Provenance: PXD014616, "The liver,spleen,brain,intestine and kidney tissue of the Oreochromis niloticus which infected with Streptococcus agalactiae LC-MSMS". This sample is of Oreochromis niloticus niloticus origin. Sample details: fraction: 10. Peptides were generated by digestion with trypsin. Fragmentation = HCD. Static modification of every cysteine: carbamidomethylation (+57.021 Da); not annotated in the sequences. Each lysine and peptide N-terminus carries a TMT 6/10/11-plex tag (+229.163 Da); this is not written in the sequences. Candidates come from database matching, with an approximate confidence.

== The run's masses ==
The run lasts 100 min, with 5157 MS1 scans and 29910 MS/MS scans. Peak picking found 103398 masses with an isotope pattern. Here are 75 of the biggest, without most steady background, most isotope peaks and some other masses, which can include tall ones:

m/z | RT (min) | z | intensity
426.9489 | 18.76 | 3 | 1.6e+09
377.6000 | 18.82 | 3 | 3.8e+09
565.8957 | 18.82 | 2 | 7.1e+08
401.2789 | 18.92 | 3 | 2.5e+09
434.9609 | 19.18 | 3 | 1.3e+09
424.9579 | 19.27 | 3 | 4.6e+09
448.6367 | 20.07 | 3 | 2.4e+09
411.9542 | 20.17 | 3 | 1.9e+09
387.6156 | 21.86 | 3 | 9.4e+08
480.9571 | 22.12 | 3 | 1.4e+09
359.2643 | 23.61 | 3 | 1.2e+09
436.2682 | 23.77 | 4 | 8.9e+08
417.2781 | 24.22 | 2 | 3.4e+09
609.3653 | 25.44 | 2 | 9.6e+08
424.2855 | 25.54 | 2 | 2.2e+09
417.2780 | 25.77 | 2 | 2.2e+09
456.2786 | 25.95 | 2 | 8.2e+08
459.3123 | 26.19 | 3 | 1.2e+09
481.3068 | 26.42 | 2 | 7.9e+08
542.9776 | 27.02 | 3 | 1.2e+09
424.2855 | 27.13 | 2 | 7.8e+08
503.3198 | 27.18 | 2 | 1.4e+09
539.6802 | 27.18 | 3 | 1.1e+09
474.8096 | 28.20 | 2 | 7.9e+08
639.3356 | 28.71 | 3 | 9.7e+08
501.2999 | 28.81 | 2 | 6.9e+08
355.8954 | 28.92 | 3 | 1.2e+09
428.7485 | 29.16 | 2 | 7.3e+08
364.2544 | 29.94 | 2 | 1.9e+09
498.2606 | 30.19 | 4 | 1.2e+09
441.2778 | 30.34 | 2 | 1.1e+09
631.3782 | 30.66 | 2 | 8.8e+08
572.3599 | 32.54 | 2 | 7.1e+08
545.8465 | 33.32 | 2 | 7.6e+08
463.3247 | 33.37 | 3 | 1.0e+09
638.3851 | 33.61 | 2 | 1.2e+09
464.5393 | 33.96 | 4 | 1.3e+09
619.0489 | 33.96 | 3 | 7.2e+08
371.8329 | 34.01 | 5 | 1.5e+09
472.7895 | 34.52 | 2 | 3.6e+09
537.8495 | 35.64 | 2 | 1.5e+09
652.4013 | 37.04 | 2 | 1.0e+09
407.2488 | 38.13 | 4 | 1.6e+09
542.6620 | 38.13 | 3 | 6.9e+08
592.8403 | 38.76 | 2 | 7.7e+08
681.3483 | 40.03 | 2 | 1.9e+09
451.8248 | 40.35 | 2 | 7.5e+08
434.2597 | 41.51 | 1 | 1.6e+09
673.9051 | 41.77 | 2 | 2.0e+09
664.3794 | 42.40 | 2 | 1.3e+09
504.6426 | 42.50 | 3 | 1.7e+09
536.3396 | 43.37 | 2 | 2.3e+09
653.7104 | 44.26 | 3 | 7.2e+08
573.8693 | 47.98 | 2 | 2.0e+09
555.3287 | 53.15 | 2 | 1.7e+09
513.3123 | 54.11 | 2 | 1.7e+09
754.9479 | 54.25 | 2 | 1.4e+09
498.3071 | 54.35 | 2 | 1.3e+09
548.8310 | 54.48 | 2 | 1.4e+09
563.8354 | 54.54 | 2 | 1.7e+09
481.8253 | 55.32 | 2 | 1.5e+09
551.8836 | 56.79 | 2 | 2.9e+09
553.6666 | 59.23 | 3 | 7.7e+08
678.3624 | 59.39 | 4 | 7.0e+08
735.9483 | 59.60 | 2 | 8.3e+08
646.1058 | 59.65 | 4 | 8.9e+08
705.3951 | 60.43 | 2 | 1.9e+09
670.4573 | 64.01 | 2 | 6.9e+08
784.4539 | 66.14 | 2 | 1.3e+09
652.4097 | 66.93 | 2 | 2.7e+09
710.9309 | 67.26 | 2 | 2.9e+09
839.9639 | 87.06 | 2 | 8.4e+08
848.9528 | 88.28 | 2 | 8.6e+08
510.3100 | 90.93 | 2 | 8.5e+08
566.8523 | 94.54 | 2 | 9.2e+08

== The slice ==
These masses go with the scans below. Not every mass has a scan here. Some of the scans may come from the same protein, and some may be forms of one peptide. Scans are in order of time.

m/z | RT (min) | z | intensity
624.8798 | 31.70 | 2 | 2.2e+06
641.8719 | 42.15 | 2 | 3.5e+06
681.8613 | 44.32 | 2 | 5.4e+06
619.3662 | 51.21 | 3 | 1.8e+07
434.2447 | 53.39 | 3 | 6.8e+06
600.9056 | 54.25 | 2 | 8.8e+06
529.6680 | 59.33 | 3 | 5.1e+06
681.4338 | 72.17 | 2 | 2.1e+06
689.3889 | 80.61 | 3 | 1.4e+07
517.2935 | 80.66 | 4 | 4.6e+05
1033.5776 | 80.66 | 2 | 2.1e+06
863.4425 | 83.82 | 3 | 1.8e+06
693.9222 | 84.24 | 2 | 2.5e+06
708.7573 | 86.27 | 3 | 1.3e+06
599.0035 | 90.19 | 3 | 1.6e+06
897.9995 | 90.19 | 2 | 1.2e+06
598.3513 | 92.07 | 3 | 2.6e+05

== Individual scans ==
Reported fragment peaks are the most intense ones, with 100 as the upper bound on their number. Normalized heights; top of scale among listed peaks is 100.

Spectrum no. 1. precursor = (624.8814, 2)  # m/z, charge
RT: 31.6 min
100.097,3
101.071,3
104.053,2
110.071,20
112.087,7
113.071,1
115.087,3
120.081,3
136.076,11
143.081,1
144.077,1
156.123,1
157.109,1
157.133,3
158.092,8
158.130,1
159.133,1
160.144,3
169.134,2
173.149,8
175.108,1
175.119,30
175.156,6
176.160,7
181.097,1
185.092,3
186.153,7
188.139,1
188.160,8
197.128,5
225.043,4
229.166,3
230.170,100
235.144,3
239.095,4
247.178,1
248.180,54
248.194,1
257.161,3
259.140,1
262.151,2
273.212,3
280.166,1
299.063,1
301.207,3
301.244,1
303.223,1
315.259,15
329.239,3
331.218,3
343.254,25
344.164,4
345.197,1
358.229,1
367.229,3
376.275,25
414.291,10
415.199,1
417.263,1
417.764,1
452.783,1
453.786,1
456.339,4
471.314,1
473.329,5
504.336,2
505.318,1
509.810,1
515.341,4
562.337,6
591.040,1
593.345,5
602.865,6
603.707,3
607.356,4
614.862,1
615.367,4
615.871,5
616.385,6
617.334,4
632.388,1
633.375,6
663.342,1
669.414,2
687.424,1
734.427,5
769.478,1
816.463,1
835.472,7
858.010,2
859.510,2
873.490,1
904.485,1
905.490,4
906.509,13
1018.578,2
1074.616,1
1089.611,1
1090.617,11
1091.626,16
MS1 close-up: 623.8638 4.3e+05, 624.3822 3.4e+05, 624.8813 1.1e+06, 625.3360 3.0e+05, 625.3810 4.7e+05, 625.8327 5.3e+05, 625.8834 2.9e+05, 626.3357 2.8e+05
Peptide: IATTAGEK, probability 99%
Peak labels: 376.275 (y1); 505.318 (y2); 562.337 (y3); 633.375 (y4); 734.427 (y5); 835.472 (y6); 906.509 (y7); 343.254 (b1); 414.291 (b2); 515.341 (b3); 616.385 (b4); 687.424 (b5); 873.490 (b7); 615.367 (y4-H2O); 669.414 (b5-H2O); 315.259 (a1); 615.871 (precursor-H2O 2+); 230.170 (intact tag)

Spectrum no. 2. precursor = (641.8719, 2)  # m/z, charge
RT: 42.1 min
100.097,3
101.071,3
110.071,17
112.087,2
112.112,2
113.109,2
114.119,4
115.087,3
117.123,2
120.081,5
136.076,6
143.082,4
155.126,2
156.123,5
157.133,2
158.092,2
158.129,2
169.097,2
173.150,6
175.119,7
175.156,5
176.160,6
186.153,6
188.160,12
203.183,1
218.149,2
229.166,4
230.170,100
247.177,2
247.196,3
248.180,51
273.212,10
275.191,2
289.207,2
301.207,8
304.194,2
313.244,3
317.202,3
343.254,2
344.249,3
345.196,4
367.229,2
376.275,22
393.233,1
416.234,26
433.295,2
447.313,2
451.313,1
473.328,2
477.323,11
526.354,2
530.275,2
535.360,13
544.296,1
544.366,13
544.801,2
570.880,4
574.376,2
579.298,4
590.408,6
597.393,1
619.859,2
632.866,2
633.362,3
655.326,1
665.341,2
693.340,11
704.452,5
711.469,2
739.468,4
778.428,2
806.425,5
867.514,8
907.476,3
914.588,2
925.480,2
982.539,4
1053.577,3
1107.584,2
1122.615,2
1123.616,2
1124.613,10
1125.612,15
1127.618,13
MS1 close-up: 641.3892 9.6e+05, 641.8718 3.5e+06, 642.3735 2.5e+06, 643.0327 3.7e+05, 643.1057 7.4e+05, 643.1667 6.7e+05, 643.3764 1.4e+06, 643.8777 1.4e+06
Peptide: ADYNLTK, probability 99%
Peak labels: 376.275 (y1); 477.323 (y2); 590.408 (y3); 704.452 (y4); 867.514 (y5); 982.539 (y6); 301.207 (b1); 416.234 (b2); 579.298 (b3); 693.340 (b4); 806.425 (b5); 907.476 (b6); 273.212 (a1); 665.341 (a4); 778.428 (a5); 632.866 (precursor-H2O 2+); 633.362 (precursor-NH3 2+); 136.076 (Imm-Y); 230.170 (intact tag)

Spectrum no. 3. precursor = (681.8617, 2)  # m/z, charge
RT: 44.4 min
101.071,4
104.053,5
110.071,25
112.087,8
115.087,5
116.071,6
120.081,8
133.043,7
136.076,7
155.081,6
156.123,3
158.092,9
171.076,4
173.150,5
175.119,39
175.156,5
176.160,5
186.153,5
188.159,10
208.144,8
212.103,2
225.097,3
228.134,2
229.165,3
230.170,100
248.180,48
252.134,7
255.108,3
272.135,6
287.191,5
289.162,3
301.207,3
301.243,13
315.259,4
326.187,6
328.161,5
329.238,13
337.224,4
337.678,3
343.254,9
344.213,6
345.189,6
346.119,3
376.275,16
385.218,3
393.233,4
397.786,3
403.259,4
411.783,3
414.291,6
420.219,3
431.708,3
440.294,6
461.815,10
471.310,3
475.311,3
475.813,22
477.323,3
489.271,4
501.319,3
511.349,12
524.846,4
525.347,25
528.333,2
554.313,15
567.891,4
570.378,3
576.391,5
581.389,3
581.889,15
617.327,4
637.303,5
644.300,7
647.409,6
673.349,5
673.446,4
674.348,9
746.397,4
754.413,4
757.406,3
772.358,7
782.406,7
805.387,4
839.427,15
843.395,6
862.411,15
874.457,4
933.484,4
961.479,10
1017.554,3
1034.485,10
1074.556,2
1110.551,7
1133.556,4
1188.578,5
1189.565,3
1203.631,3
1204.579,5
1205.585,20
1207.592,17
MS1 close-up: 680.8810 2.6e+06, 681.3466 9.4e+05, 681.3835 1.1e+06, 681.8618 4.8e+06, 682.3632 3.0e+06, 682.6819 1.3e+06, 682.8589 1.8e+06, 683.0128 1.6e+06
Peptide: VCQGMGVLNR, probability 99%
Peak labels: 175.119 (y1); 289.162 (y2); 501.319 (y4); 345.189 (y6 2+); 746.397 (y7); 874.457 (y8); 1034.485 (y9); 329.238 (b1); 489.271 (b2); 617.327 (b3); 674.348 (b4); 805.387 (b5); 862.411 (b6); 961.479 (b7); 1074.556 (b8); 158.092 (y1-NH3); 272.135 (y2-NH3); 385.218 (y3-NH3); 301.243 (a1); 933.484 (a7); 673.349 (precursor-NH3 2+); 346.119 (int. CQG); 101.071 (Imm-Q); 104.053 (Imm-M); 112.087 (Imm-R-NH3); 133.043 (Imm-C(cam)); 230.170 (intact tag)

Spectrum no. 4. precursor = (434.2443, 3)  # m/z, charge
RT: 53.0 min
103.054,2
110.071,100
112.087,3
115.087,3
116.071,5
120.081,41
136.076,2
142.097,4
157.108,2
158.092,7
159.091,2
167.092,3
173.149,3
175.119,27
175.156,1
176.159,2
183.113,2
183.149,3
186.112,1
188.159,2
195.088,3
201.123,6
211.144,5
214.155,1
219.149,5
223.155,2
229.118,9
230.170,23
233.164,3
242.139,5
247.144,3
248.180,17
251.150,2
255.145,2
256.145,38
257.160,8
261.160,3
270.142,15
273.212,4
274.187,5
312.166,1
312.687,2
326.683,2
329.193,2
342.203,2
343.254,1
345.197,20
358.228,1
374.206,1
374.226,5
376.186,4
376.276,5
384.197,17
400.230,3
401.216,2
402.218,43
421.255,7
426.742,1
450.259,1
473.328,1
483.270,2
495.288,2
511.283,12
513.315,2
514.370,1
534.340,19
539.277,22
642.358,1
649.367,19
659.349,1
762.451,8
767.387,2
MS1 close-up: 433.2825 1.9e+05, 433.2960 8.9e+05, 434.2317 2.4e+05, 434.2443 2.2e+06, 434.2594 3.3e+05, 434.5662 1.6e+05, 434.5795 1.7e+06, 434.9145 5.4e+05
Peptide: DGHLDLFVR, probability 99%
Peak labels: 175.119 (y1); 274.187 (y2); 421.255 (y3); 534.340 (y4); 649.367 (y5); 762.451 (y6); 450.259 (y7 2+); 345.197 (b1); 402.218 (b2); 539.277 (b3); 270.142 (b3 2+); 326.683 (b4 2+); 767.387 (b5); 384.197 (b5 2+); 157.108 (y1-H2O); 158.092 (y1-NH3); 257.160 (y2-NH3); 374.226 (a2); 511.283 (a3); 167.092 (int. GH-CO); 195.088 (int. GH); 201.123 (int. LD-CO); 219.149 (int. FV-CO); 223.155 (int. HL-CO); 229.118 (int. LD); 233.164 (int. LF-CO); 247.144 (int. FV); 251.150 (int. HL); 261.160 (int. LF); 342.203 (int. LDL); 376.186 (int. DLF); 110.071 (Imm-H); 112.087 (Imm-R-NH3); 120.081 (Imm-F); 230.170 (intact tag)

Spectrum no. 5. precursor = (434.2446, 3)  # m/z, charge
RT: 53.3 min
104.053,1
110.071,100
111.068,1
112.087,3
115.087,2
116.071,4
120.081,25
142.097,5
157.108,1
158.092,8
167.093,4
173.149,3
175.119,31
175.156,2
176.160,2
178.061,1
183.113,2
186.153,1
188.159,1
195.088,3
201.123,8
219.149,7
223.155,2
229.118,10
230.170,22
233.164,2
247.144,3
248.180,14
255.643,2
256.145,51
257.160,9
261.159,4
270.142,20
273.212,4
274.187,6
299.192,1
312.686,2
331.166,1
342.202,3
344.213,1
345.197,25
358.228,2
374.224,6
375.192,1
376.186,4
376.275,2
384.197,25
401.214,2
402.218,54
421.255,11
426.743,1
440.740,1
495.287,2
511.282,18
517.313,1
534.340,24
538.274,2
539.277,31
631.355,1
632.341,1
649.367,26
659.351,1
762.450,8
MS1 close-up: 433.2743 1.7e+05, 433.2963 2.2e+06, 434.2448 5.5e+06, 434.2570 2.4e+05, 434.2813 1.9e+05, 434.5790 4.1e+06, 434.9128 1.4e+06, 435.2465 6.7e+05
The same precursor as scan 4 and at about the same time. Recurring here: scan 4's b3 2+, b5 2+, y1, y2, y3, y4, y5 and y6.
Peptide: DGHLDLFVR, probability 99%
Peak labels: 175.119 (y1); 274.187 (y2); 421.255 (y3); 534.340 (y4); 649.367 (y5); 762.450 (y6); 345.197 (b1); 402.218 (b2); 539.277 (b3); 270.142 (b3 2+); 384.197 (b5 2+); 440.740 (b6 2+); 157.108 (y1-H2O); 158.092 (y1-NH3); 257.160 (y2-NH3); 517.313 (y4-NH3); 631.355 (y5-H2O); 632.341 (y5-NH3); 375.192 (b5-H2O 2+); 374.224 (a2); 511.282 (a3); 167.093 (int. GH-CO); 195.088 (int. GH); 201.123 (int. LD-CO); 219.149 (int. FV-CO); 229.118 (int. LD); 233.164 (int. LF-CO); 247.144 (int. FV); 261.159 (int. LF); 342.202 (int. LDL); 376.186 (int. DLF); 110.071 (Imm-H); 112.087 (Imm-R-NH3); 120.081 (Imm-F); 230.170 (intact tag)

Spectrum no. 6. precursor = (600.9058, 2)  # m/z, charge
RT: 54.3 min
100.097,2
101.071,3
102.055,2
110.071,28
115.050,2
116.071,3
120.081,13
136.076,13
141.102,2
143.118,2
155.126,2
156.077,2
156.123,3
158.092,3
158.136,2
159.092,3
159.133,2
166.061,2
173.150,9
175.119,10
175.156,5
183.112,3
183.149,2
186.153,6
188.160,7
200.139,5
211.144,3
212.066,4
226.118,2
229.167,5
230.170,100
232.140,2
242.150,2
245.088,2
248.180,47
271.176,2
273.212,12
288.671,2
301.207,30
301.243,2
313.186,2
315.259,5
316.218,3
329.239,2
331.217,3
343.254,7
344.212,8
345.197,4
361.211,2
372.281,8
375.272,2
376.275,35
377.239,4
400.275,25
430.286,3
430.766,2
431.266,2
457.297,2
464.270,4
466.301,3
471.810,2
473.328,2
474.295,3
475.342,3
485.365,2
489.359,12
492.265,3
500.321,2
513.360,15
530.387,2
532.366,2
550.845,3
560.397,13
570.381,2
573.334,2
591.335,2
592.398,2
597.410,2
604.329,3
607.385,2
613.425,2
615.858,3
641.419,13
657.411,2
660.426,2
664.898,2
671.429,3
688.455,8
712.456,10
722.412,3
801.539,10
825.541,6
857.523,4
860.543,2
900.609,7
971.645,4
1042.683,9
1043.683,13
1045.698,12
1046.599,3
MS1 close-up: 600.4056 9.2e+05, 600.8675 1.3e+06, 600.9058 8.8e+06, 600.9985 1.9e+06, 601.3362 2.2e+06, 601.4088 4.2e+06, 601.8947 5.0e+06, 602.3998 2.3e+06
Peptide: AVLQALK, probability 85%
Peak labels: 376.275 (y1); 489.359 (y2); 560.397 (y3); 688.455 (y4); 801.539 (y5); 900.609 (y6); 301.207 (b1); 400.275 (b2); 513.360 (b3); 641.419 (b4); 712.456 (b5); 825.541 (b6); 671.429 (y4-NH3); 273.212 (a1); 372.281 (a2); 485.365 (a3); 613.425 (a4); 592.398 (precursor-NH3 2+); 313.186 (int. LQA); 101.071 (Imm-Q); 230.170 (intact tag)

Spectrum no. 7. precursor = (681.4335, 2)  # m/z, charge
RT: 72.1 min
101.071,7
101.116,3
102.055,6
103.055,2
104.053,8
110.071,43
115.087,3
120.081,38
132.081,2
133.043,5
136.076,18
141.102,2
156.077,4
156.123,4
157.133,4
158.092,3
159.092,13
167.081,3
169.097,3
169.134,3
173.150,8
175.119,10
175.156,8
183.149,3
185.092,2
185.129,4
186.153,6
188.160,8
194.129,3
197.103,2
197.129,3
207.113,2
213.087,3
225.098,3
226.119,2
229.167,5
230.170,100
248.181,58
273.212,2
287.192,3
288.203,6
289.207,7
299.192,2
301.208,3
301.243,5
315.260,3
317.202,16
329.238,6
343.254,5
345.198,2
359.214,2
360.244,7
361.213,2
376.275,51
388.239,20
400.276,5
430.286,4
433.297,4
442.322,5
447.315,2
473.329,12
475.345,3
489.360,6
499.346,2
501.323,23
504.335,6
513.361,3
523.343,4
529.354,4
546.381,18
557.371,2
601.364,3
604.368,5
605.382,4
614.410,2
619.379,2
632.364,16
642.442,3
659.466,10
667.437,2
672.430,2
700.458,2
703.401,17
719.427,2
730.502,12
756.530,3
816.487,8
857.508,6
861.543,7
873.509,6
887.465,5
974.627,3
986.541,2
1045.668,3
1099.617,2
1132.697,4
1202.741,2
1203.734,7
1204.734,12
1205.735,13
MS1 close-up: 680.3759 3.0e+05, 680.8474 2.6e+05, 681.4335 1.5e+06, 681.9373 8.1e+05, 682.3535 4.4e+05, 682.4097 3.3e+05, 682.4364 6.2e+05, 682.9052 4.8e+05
Peptide: SALMALGLK, probability 99%
Peak labels: 376.275 (y1); 489.360 (y2); 546.381 (y3); 659.466 (y4); 730.502 (y5); 861.543 (y6); 974.627 (y7); 1045.668 (y8); 317.202 (b1); 388.239 (b2); 501.323 (b3); 632.364 (b4); 703.401 (b5); 816.487 (b6); 873.509 (b7); 529.354 (y3-NH3); 642.442 (y4-NH3); 289.207 (a1); 360.244 (a2); 473.329 (a3); 604.368 (a4); 672.430 (precursor-H2O 2+); 104.053 (Imm-M); 230.170 (intact tag)

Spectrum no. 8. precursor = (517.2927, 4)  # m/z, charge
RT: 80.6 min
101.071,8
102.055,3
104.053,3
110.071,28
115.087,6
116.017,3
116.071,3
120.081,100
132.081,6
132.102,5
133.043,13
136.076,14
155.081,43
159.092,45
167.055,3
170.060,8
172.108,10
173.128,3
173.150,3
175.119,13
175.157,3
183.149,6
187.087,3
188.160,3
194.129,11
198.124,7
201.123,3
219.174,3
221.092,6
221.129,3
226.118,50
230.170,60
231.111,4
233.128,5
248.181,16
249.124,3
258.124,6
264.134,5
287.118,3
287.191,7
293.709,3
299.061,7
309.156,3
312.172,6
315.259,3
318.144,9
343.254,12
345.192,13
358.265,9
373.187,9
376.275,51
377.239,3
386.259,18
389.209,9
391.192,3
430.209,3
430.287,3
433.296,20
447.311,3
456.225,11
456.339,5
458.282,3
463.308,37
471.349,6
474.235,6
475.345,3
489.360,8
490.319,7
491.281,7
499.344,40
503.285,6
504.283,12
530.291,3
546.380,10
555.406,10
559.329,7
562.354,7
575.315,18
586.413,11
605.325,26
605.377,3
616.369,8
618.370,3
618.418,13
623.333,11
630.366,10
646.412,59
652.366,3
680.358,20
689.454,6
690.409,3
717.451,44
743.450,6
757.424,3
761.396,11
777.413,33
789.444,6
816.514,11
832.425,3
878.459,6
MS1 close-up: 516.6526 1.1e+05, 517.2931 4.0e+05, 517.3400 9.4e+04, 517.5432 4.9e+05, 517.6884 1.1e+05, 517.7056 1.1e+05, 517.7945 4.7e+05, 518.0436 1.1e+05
Peptide: GVLFAVPGAFTPGCSK, probability 99%
Peak labels: 376.275 (y1); 463.308 (y2); 623.333 (y3); 312.172 (y3 2+); 680.358 (y4); 777.413 (y5); 389.209 (y5 2+); 878.459 (y6); 287.191 (b1); 386.259 (b2); 499.344 (b3); 646.412 (b4); 717.451 (b5); 816.514 (b6); 605.325 (y3-H2O); 358.265 (a2); 471.349 (a3); 618.418 (a4); 689.454 (a5); 155.081 (int. PG); 221.129 (int. FT-CO); 226.118 (int. PGA); 231.111 (int. FT-H2O); 249.124 (int. FT); 373.187 (int. PGAF); 474.235 (int. PGAFT); 120.081 (Imm-F); 133.043 (Imm-C(cam)); 230.170 (intact tag)

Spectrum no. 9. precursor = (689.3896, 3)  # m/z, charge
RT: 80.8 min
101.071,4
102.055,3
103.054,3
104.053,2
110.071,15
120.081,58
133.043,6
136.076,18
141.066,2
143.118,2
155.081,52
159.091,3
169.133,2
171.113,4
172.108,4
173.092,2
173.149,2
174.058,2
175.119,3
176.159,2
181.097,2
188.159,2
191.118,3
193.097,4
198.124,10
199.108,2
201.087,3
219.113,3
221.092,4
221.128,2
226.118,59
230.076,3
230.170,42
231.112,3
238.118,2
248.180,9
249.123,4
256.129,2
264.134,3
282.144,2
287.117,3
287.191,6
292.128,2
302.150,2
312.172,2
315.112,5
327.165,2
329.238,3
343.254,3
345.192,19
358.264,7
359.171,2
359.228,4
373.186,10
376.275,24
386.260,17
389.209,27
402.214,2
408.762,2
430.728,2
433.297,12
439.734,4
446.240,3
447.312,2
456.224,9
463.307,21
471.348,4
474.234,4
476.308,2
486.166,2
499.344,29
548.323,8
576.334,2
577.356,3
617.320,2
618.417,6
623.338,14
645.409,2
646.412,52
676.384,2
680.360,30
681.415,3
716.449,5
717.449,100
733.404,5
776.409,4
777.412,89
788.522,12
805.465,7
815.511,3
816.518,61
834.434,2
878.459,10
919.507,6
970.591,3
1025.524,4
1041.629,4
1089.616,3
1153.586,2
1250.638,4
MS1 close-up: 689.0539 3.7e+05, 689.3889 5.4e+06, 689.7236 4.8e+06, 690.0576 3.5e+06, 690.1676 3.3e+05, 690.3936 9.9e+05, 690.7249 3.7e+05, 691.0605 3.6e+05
Same neutral mass as scan 8, in a different charge state and at about the same time. Shared peaks include that scan's y1, y2, y3, y3 2+, y4, y5, y5 2+ and y6.
Peptide: GVLFAVPGAFTPGCSK, probability 99%
Peak labels: 376.275 (y1); 463.307 (y2); 623.338 (y3); 312.172 (y3 2+); 680.360 (y4); 777.412 (y5); 389.209 (y5 2+); 878.459 (y6); 439.734 (y6 2+); 1025.524 (y7); 1153.586 (y9); 1250.638 (y10); 287.191 (b1); 386.260 (b2); 499.344 (b3); 646.412 (b4); 717.449 (b5); 816.518 (b6); 970.591 (b8); 1041.629 (b9); 430.728 (y6-H2O 2+); 358.264 (a2); 471.348 (a3); 618.417 (a4); 788.522 (a6); 143.118 (int. AV-CO); 155.081 (int. PG); 171.113 (int. AV); 181.097 (int. TP-H2O); 191.118 (int. FA-CO); 199.108 (int. TP); 219.113 (int. FA); 221.128 (int. FT-CO); 226.118 (int. PGA); 231.112 (int. FT-H2O); 238.118 (int. TPG-H2O); 249.123 (int. FT); 256.129 (int. TPG); 315.112 (int. PGC); 373.186 (int. PGAF); 474.234 (int. PGAFT); 120.081 (Imm-F); 133.043 (Imm-C(cam)); 230.170 (intact tag)

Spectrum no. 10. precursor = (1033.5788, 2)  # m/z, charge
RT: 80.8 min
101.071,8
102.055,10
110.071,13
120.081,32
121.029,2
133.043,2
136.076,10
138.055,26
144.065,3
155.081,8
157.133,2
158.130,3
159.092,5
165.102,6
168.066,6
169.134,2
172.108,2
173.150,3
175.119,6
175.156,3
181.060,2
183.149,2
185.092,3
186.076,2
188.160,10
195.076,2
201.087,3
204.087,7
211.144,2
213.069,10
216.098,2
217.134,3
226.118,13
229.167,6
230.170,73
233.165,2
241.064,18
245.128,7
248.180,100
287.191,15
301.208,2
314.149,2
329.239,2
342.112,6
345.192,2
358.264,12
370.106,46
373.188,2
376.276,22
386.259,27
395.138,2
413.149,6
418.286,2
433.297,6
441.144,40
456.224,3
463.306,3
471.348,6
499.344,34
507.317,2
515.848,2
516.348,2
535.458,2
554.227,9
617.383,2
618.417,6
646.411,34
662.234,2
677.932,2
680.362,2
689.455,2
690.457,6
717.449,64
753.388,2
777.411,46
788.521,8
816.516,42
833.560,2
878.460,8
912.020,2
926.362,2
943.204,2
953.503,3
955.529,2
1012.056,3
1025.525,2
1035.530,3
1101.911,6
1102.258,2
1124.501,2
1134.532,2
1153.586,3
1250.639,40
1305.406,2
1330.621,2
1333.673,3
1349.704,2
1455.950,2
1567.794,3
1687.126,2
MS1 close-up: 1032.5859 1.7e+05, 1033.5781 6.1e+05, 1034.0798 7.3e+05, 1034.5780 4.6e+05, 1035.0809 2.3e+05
Same neutral mass as scan 8, at another charge and at about the same time. Recurring here: that scan's b4, b5, b6, y1, y2, y4, y5 and y6.
Peptide: GVLFAVPGAFTPGCSK, probability 99%
Peak labels: 376.276 (y1); 463.306 (y2); 680.362 (y4); 777.411 (y5); 878.460 (y6); 1025.525 (y7); 1153.586 (y9); 1250.639 (y10); 1349.704 (y11); 287.191 (b1); 386.259 (b2); 499.344 (b3); 646.411 (b4); 717.449 (b5); 816.516 (b6); 358.264 (a2); 471.348 (a3); 618.417 (a4); 689.455 (a5); 788.521 (a6); 226.118 (int. PGA); 373.188 (int. PGAF); 120.081 (Imm-F); 133.043 (Imm-C(cam)); 230.170 (intact tag)

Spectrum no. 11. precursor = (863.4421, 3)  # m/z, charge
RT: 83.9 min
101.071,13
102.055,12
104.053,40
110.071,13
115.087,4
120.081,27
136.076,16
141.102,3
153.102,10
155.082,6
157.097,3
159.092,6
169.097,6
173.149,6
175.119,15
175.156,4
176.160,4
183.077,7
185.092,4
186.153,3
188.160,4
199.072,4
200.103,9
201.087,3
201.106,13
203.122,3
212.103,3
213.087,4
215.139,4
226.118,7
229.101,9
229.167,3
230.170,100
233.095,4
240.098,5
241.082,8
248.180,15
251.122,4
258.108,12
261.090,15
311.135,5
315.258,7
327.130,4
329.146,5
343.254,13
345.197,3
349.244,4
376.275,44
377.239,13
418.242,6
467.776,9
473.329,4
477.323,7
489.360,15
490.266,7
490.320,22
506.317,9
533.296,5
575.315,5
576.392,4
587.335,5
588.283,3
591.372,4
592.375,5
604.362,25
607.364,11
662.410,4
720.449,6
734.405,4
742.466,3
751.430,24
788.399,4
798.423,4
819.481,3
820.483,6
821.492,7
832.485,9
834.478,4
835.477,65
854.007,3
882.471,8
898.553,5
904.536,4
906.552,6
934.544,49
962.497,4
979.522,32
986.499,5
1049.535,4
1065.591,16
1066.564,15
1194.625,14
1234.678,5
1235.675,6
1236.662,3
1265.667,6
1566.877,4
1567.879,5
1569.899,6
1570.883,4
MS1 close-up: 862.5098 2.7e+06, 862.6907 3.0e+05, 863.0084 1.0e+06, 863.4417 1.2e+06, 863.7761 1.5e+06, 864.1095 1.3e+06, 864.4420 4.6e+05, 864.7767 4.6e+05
Peptide: LYTLDVMEAQESPMFNNK, probability 99%
Peak labels: 376.275 (y1); 490.320 (y2); 604.362 (y3); 751.430 (y4); 882.471 (y5); 979.522 (y6); 490.266 (y6 2+); 1066.564 (y7); 343.254 (b1); 506.317 (b2); 607.364 (b3); 720.449 (b4); 835.477 (b5); 934.544 (b6); 1065.591 (b7); 1194.625 (b8); 1265.667 (b9); 587.335 (y3-NH3); 734.405 (y4-NH3); 962.497 (y6-NH3); 1049.535 (y7-NH3); 315.258 (a1); 906.552 (a6); 157.097 (int. SP-CO); 183.077 (int. EA-H2O); 185.092 (int. SP); 200.103 (int. AQ); 201.087 (int. EA); 201.106 (int. PM-CO); 215.139 (int. TL); 229.101 (int. PM); 233.095 (int. ME-CO); 240.098 (int. QE-H2O); 258.108 (int. QE); 261.090 (int. ME); 311.135 (int. EAQ-H2O); 329.146 (int. EAQ); 101.071 (Imm-Q); 102.055 (Imm-E); 104.053 (Imm-M); 120.081 (Imm-F); 136.076 (Imm-Y); 230.170 (intact tag)

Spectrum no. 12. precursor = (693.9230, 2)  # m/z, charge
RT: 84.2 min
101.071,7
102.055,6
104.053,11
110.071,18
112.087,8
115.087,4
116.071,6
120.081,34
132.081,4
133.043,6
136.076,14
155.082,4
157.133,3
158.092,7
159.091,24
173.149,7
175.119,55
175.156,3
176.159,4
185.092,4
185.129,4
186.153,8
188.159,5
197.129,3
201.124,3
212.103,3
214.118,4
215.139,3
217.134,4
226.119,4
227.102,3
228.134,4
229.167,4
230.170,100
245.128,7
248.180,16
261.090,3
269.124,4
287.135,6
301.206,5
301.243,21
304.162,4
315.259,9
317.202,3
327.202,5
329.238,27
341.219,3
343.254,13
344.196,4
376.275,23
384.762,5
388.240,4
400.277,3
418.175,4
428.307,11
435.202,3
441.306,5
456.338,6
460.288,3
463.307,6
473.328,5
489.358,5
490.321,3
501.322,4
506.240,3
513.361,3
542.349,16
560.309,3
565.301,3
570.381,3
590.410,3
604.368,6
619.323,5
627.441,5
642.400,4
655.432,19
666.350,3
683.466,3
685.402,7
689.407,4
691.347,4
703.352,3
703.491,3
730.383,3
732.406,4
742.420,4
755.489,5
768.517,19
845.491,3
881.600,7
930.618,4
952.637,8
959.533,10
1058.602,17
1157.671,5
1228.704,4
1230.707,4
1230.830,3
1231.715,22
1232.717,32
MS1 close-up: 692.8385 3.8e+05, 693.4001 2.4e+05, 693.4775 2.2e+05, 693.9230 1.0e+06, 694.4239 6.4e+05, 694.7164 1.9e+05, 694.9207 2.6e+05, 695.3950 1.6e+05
Peptide: VVNLIIAMER, probability 99%
Peak labels: 175.119 (y1); 304.162 (y2); 435.202 (y3); 506.240 (y4); 619.323 (y5); 732.406 (y6); 845.491 (y7); 959.533 (y8); 1058.602 (y9); 329.238 (b1); 428.307 (b2); 542.349 (b3); 655.432 (b4); 768.517 (b5); 881.600 (b6); 952.637 (b7); 158.092 (y1-NH3); 287.135 (y2-NH3); 418.175 (y3-NH3); 301.243 (a1); 627.441 (a4); 685.402 (precursor-NH3 2+); 327.202 (int. VNL); 341.219 (int. NLI); 102.055 (Imm-E); 104.053 (Imm-M); 112.087 (Imm-R-NH3); 230.170 (intact tag)

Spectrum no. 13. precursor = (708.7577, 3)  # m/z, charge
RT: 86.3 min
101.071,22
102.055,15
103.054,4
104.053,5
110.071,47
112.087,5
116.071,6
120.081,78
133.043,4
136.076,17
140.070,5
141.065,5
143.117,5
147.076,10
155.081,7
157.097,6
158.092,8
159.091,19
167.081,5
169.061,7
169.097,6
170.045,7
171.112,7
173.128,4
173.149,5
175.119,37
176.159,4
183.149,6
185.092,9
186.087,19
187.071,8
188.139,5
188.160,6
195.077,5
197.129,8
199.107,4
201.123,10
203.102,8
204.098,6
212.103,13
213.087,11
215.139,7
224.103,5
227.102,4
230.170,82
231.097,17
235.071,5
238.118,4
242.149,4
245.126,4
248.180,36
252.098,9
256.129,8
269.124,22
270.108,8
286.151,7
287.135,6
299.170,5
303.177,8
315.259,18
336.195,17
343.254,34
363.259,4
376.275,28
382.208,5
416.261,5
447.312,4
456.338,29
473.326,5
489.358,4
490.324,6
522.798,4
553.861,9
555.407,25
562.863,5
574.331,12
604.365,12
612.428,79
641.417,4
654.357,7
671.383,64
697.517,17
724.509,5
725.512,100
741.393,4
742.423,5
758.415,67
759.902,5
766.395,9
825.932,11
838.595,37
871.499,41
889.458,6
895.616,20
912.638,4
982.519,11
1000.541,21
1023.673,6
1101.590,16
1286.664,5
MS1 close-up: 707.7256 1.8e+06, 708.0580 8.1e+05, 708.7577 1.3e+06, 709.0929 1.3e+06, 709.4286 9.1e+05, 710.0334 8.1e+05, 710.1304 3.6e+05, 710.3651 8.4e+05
Peptide: LLVGLLGQTEISPGTIQR, probability 99%
Peak labels: 175.119 (y1); 303.177 (y2); 416.261 (y3); 574.331 (y5); 671.383 (y6); 336.195 (y6 2+); 758.415 (y7); 871.499 (y8); 1000.541 (y9); 1101.590 (y10); 1286.664 (y12); 343.254 (b1); 456.338 (b2); 555.407 (b3); 612.428 (b4); 725.512 (b5); 838.595 (b6); 895.616 (b7); 1023.673 (b8); 158.092 (y1-NH3); 286.151 (y2-NH3); 654.357 (y6-NH3); 741.393 (y7-NH3); 315.259 (a1); 697.517 (a5); 143.117 (int. GL-CO); 155.081 (int. PG); 157.097 (int. VG); 167.081 (int. SP-H2O); 171.112 (int. GL); 173.128 (int. IS-CO); 185.092 (int. SP); 186.087 (int. GQ); 197.129 (int. TI-H2O); 201.123 (int. IS); 203.102 (int. TE-CO); 213.087 (int. TE-H2O); 215.139 (int. TI); 231.097 (int. TE); 238.118 (int. PGT-H2O); 242.149 (int. IQ); 256.129 (int. PGT); 269.124 (int. GQT-H2O); 287.135 (int. GQT); 299.170 (int. LGQ); 101.071 (Imm-Q); 102.055 (Imm-E); 112.087 (Imm-R-NH3); 230.170 (intact tag)

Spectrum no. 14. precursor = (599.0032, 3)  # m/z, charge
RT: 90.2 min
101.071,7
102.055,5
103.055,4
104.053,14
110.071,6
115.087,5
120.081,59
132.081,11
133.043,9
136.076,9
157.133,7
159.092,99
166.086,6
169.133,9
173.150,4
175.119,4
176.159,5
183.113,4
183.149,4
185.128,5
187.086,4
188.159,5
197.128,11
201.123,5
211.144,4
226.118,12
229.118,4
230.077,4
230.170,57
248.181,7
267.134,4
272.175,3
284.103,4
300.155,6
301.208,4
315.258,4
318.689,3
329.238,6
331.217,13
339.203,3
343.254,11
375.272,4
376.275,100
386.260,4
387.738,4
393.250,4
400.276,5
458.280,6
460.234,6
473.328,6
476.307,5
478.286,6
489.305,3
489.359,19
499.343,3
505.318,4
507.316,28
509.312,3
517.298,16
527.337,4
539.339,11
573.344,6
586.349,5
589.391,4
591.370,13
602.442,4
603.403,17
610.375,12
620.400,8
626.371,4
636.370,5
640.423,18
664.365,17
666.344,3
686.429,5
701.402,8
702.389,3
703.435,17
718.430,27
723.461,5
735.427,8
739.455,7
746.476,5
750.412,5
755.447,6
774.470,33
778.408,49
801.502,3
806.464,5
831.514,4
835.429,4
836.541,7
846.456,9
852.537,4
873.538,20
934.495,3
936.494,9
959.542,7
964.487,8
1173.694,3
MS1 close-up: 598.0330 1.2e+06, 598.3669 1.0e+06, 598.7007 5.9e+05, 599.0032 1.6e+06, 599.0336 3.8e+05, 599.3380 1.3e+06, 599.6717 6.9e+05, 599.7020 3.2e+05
Peptide: TWFNWLDNIK, probability 99%
Peak labels: 376.275 (y1); 489.359 (y2); 603.403 (y3); 718.430 (y4); 831.514 (y5); 331.217 (b1); 517.298 (b2); 664.365 (b3); 778.408 (b4); 964.487 (b5); 701.402 (y4-NH3); 489.305 (a2); 636.370 (a3); 750.412 (a4); 936.494 (a5); 201.123 (int. LD-CO); 229.118 (int. LD); 230.077 (int. DN); 120.081 (Imm-F); 159.092 (Imm-W); 230.170 (intact tag)

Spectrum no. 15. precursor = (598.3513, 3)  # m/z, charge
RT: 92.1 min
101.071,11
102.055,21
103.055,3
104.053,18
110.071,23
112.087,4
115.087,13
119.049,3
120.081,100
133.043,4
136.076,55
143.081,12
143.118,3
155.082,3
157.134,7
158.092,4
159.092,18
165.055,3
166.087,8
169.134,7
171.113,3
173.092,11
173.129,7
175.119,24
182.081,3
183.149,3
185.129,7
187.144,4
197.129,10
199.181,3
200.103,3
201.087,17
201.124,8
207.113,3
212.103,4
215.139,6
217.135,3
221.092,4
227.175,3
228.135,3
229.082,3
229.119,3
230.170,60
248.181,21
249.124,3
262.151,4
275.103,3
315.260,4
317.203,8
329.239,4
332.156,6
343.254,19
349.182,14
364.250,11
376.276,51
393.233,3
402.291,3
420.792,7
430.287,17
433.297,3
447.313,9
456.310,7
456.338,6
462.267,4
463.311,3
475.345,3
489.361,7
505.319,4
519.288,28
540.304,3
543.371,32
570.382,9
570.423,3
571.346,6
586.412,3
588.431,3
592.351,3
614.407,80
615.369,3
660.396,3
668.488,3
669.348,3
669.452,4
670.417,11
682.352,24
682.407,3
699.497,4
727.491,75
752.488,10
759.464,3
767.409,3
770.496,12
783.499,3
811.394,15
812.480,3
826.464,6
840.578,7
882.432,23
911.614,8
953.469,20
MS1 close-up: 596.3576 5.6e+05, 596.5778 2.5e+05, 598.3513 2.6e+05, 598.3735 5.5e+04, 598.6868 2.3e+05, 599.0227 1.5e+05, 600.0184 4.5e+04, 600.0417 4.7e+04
Peptide: SLLALLAAEYGLSSR, probability 99%
Peak labels: 175.119 (y1); 262.151 (y2); 349.182 (y3); 462.267 (y4); 519.288 (y5); 682.352 (y6); 811.394 (y7); 882.432 (y8); 953.469 (y9); 317.203 (b1); 430.287 (b2); 543.371 (b3); 614.407 (b4); 727.491 (b5); 840.578 (b6); 911.614 (b7); 158.092 (y1-NH3); 332.156 (y3-NH3); 402.291 (a2); 586.412 (a4); 699.497 (a5); 592.351 (precursor-H2O 3+); 102.055 (Imm-E); 112.087 (Imm-R-NH3); 136.076 (Imm-Y); 230.170 (intact tag)

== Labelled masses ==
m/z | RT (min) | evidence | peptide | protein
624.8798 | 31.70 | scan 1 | IATTAGEK | VARS1
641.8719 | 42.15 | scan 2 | ADYNLTK | VARS1
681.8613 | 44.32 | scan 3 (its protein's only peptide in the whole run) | VCQGMGVLNR | PPIL1 (rests on one peptide)
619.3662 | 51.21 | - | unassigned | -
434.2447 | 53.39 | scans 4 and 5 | DGHLDLFVR | NACHT, LRR and PYD domains-containing protein 12-like (A0A669EY55) (or a close relative)
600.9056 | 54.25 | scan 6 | AVLQALK | VARS1
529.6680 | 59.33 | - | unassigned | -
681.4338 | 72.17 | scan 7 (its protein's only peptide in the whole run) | SALMALGLK | SF3A3 (rests on one peptide)
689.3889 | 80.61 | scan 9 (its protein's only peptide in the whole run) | GVLFAVPGAFTPGCSK | PRDX5 (rests on one peptide)
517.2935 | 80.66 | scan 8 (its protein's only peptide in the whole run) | GVLFAVPGAFTPGCSK | PRDX5 (rests on one peptide)
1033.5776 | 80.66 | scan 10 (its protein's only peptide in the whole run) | GVLFAVPGAFTPGCSK | PRDX5 (rests on one peptide)
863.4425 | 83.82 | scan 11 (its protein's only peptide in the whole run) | LYTLDVMEAQESPMFNNK | VPS25 (rests on one peptide)
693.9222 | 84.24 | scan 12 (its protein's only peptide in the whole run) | VVNLIIAMER | IL-1beta (rests on one peptide)
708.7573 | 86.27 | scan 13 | LLVGLLGQTEISPGTIQR | a variant or close relative of NACHT, LRR and PYD domains-containing protein 12-like (A0A669EY55)
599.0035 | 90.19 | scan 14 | TWFNWLDNIK | VARS1
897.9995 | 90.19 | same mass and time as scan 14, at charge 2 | TWFNWLDNIK | VARS1
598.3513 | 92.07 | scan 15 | SLLALLAAEYGLSSR | VARS1

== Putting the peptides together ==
- Scans 1, 2, 6, 14 and 15: 5 peptides of Valine--tRNA ligase (VARS1, I3K5N1). These scans cover residues 61-75, 336-343, 691-697, 760-769 and 1181-1187 of its 1322 residues.
- Scans 4, 5 and 13: 2 peptides of NACHT, LRR and PYD domains-containing protein 12-like (A0A669EY55) or of its close relatives.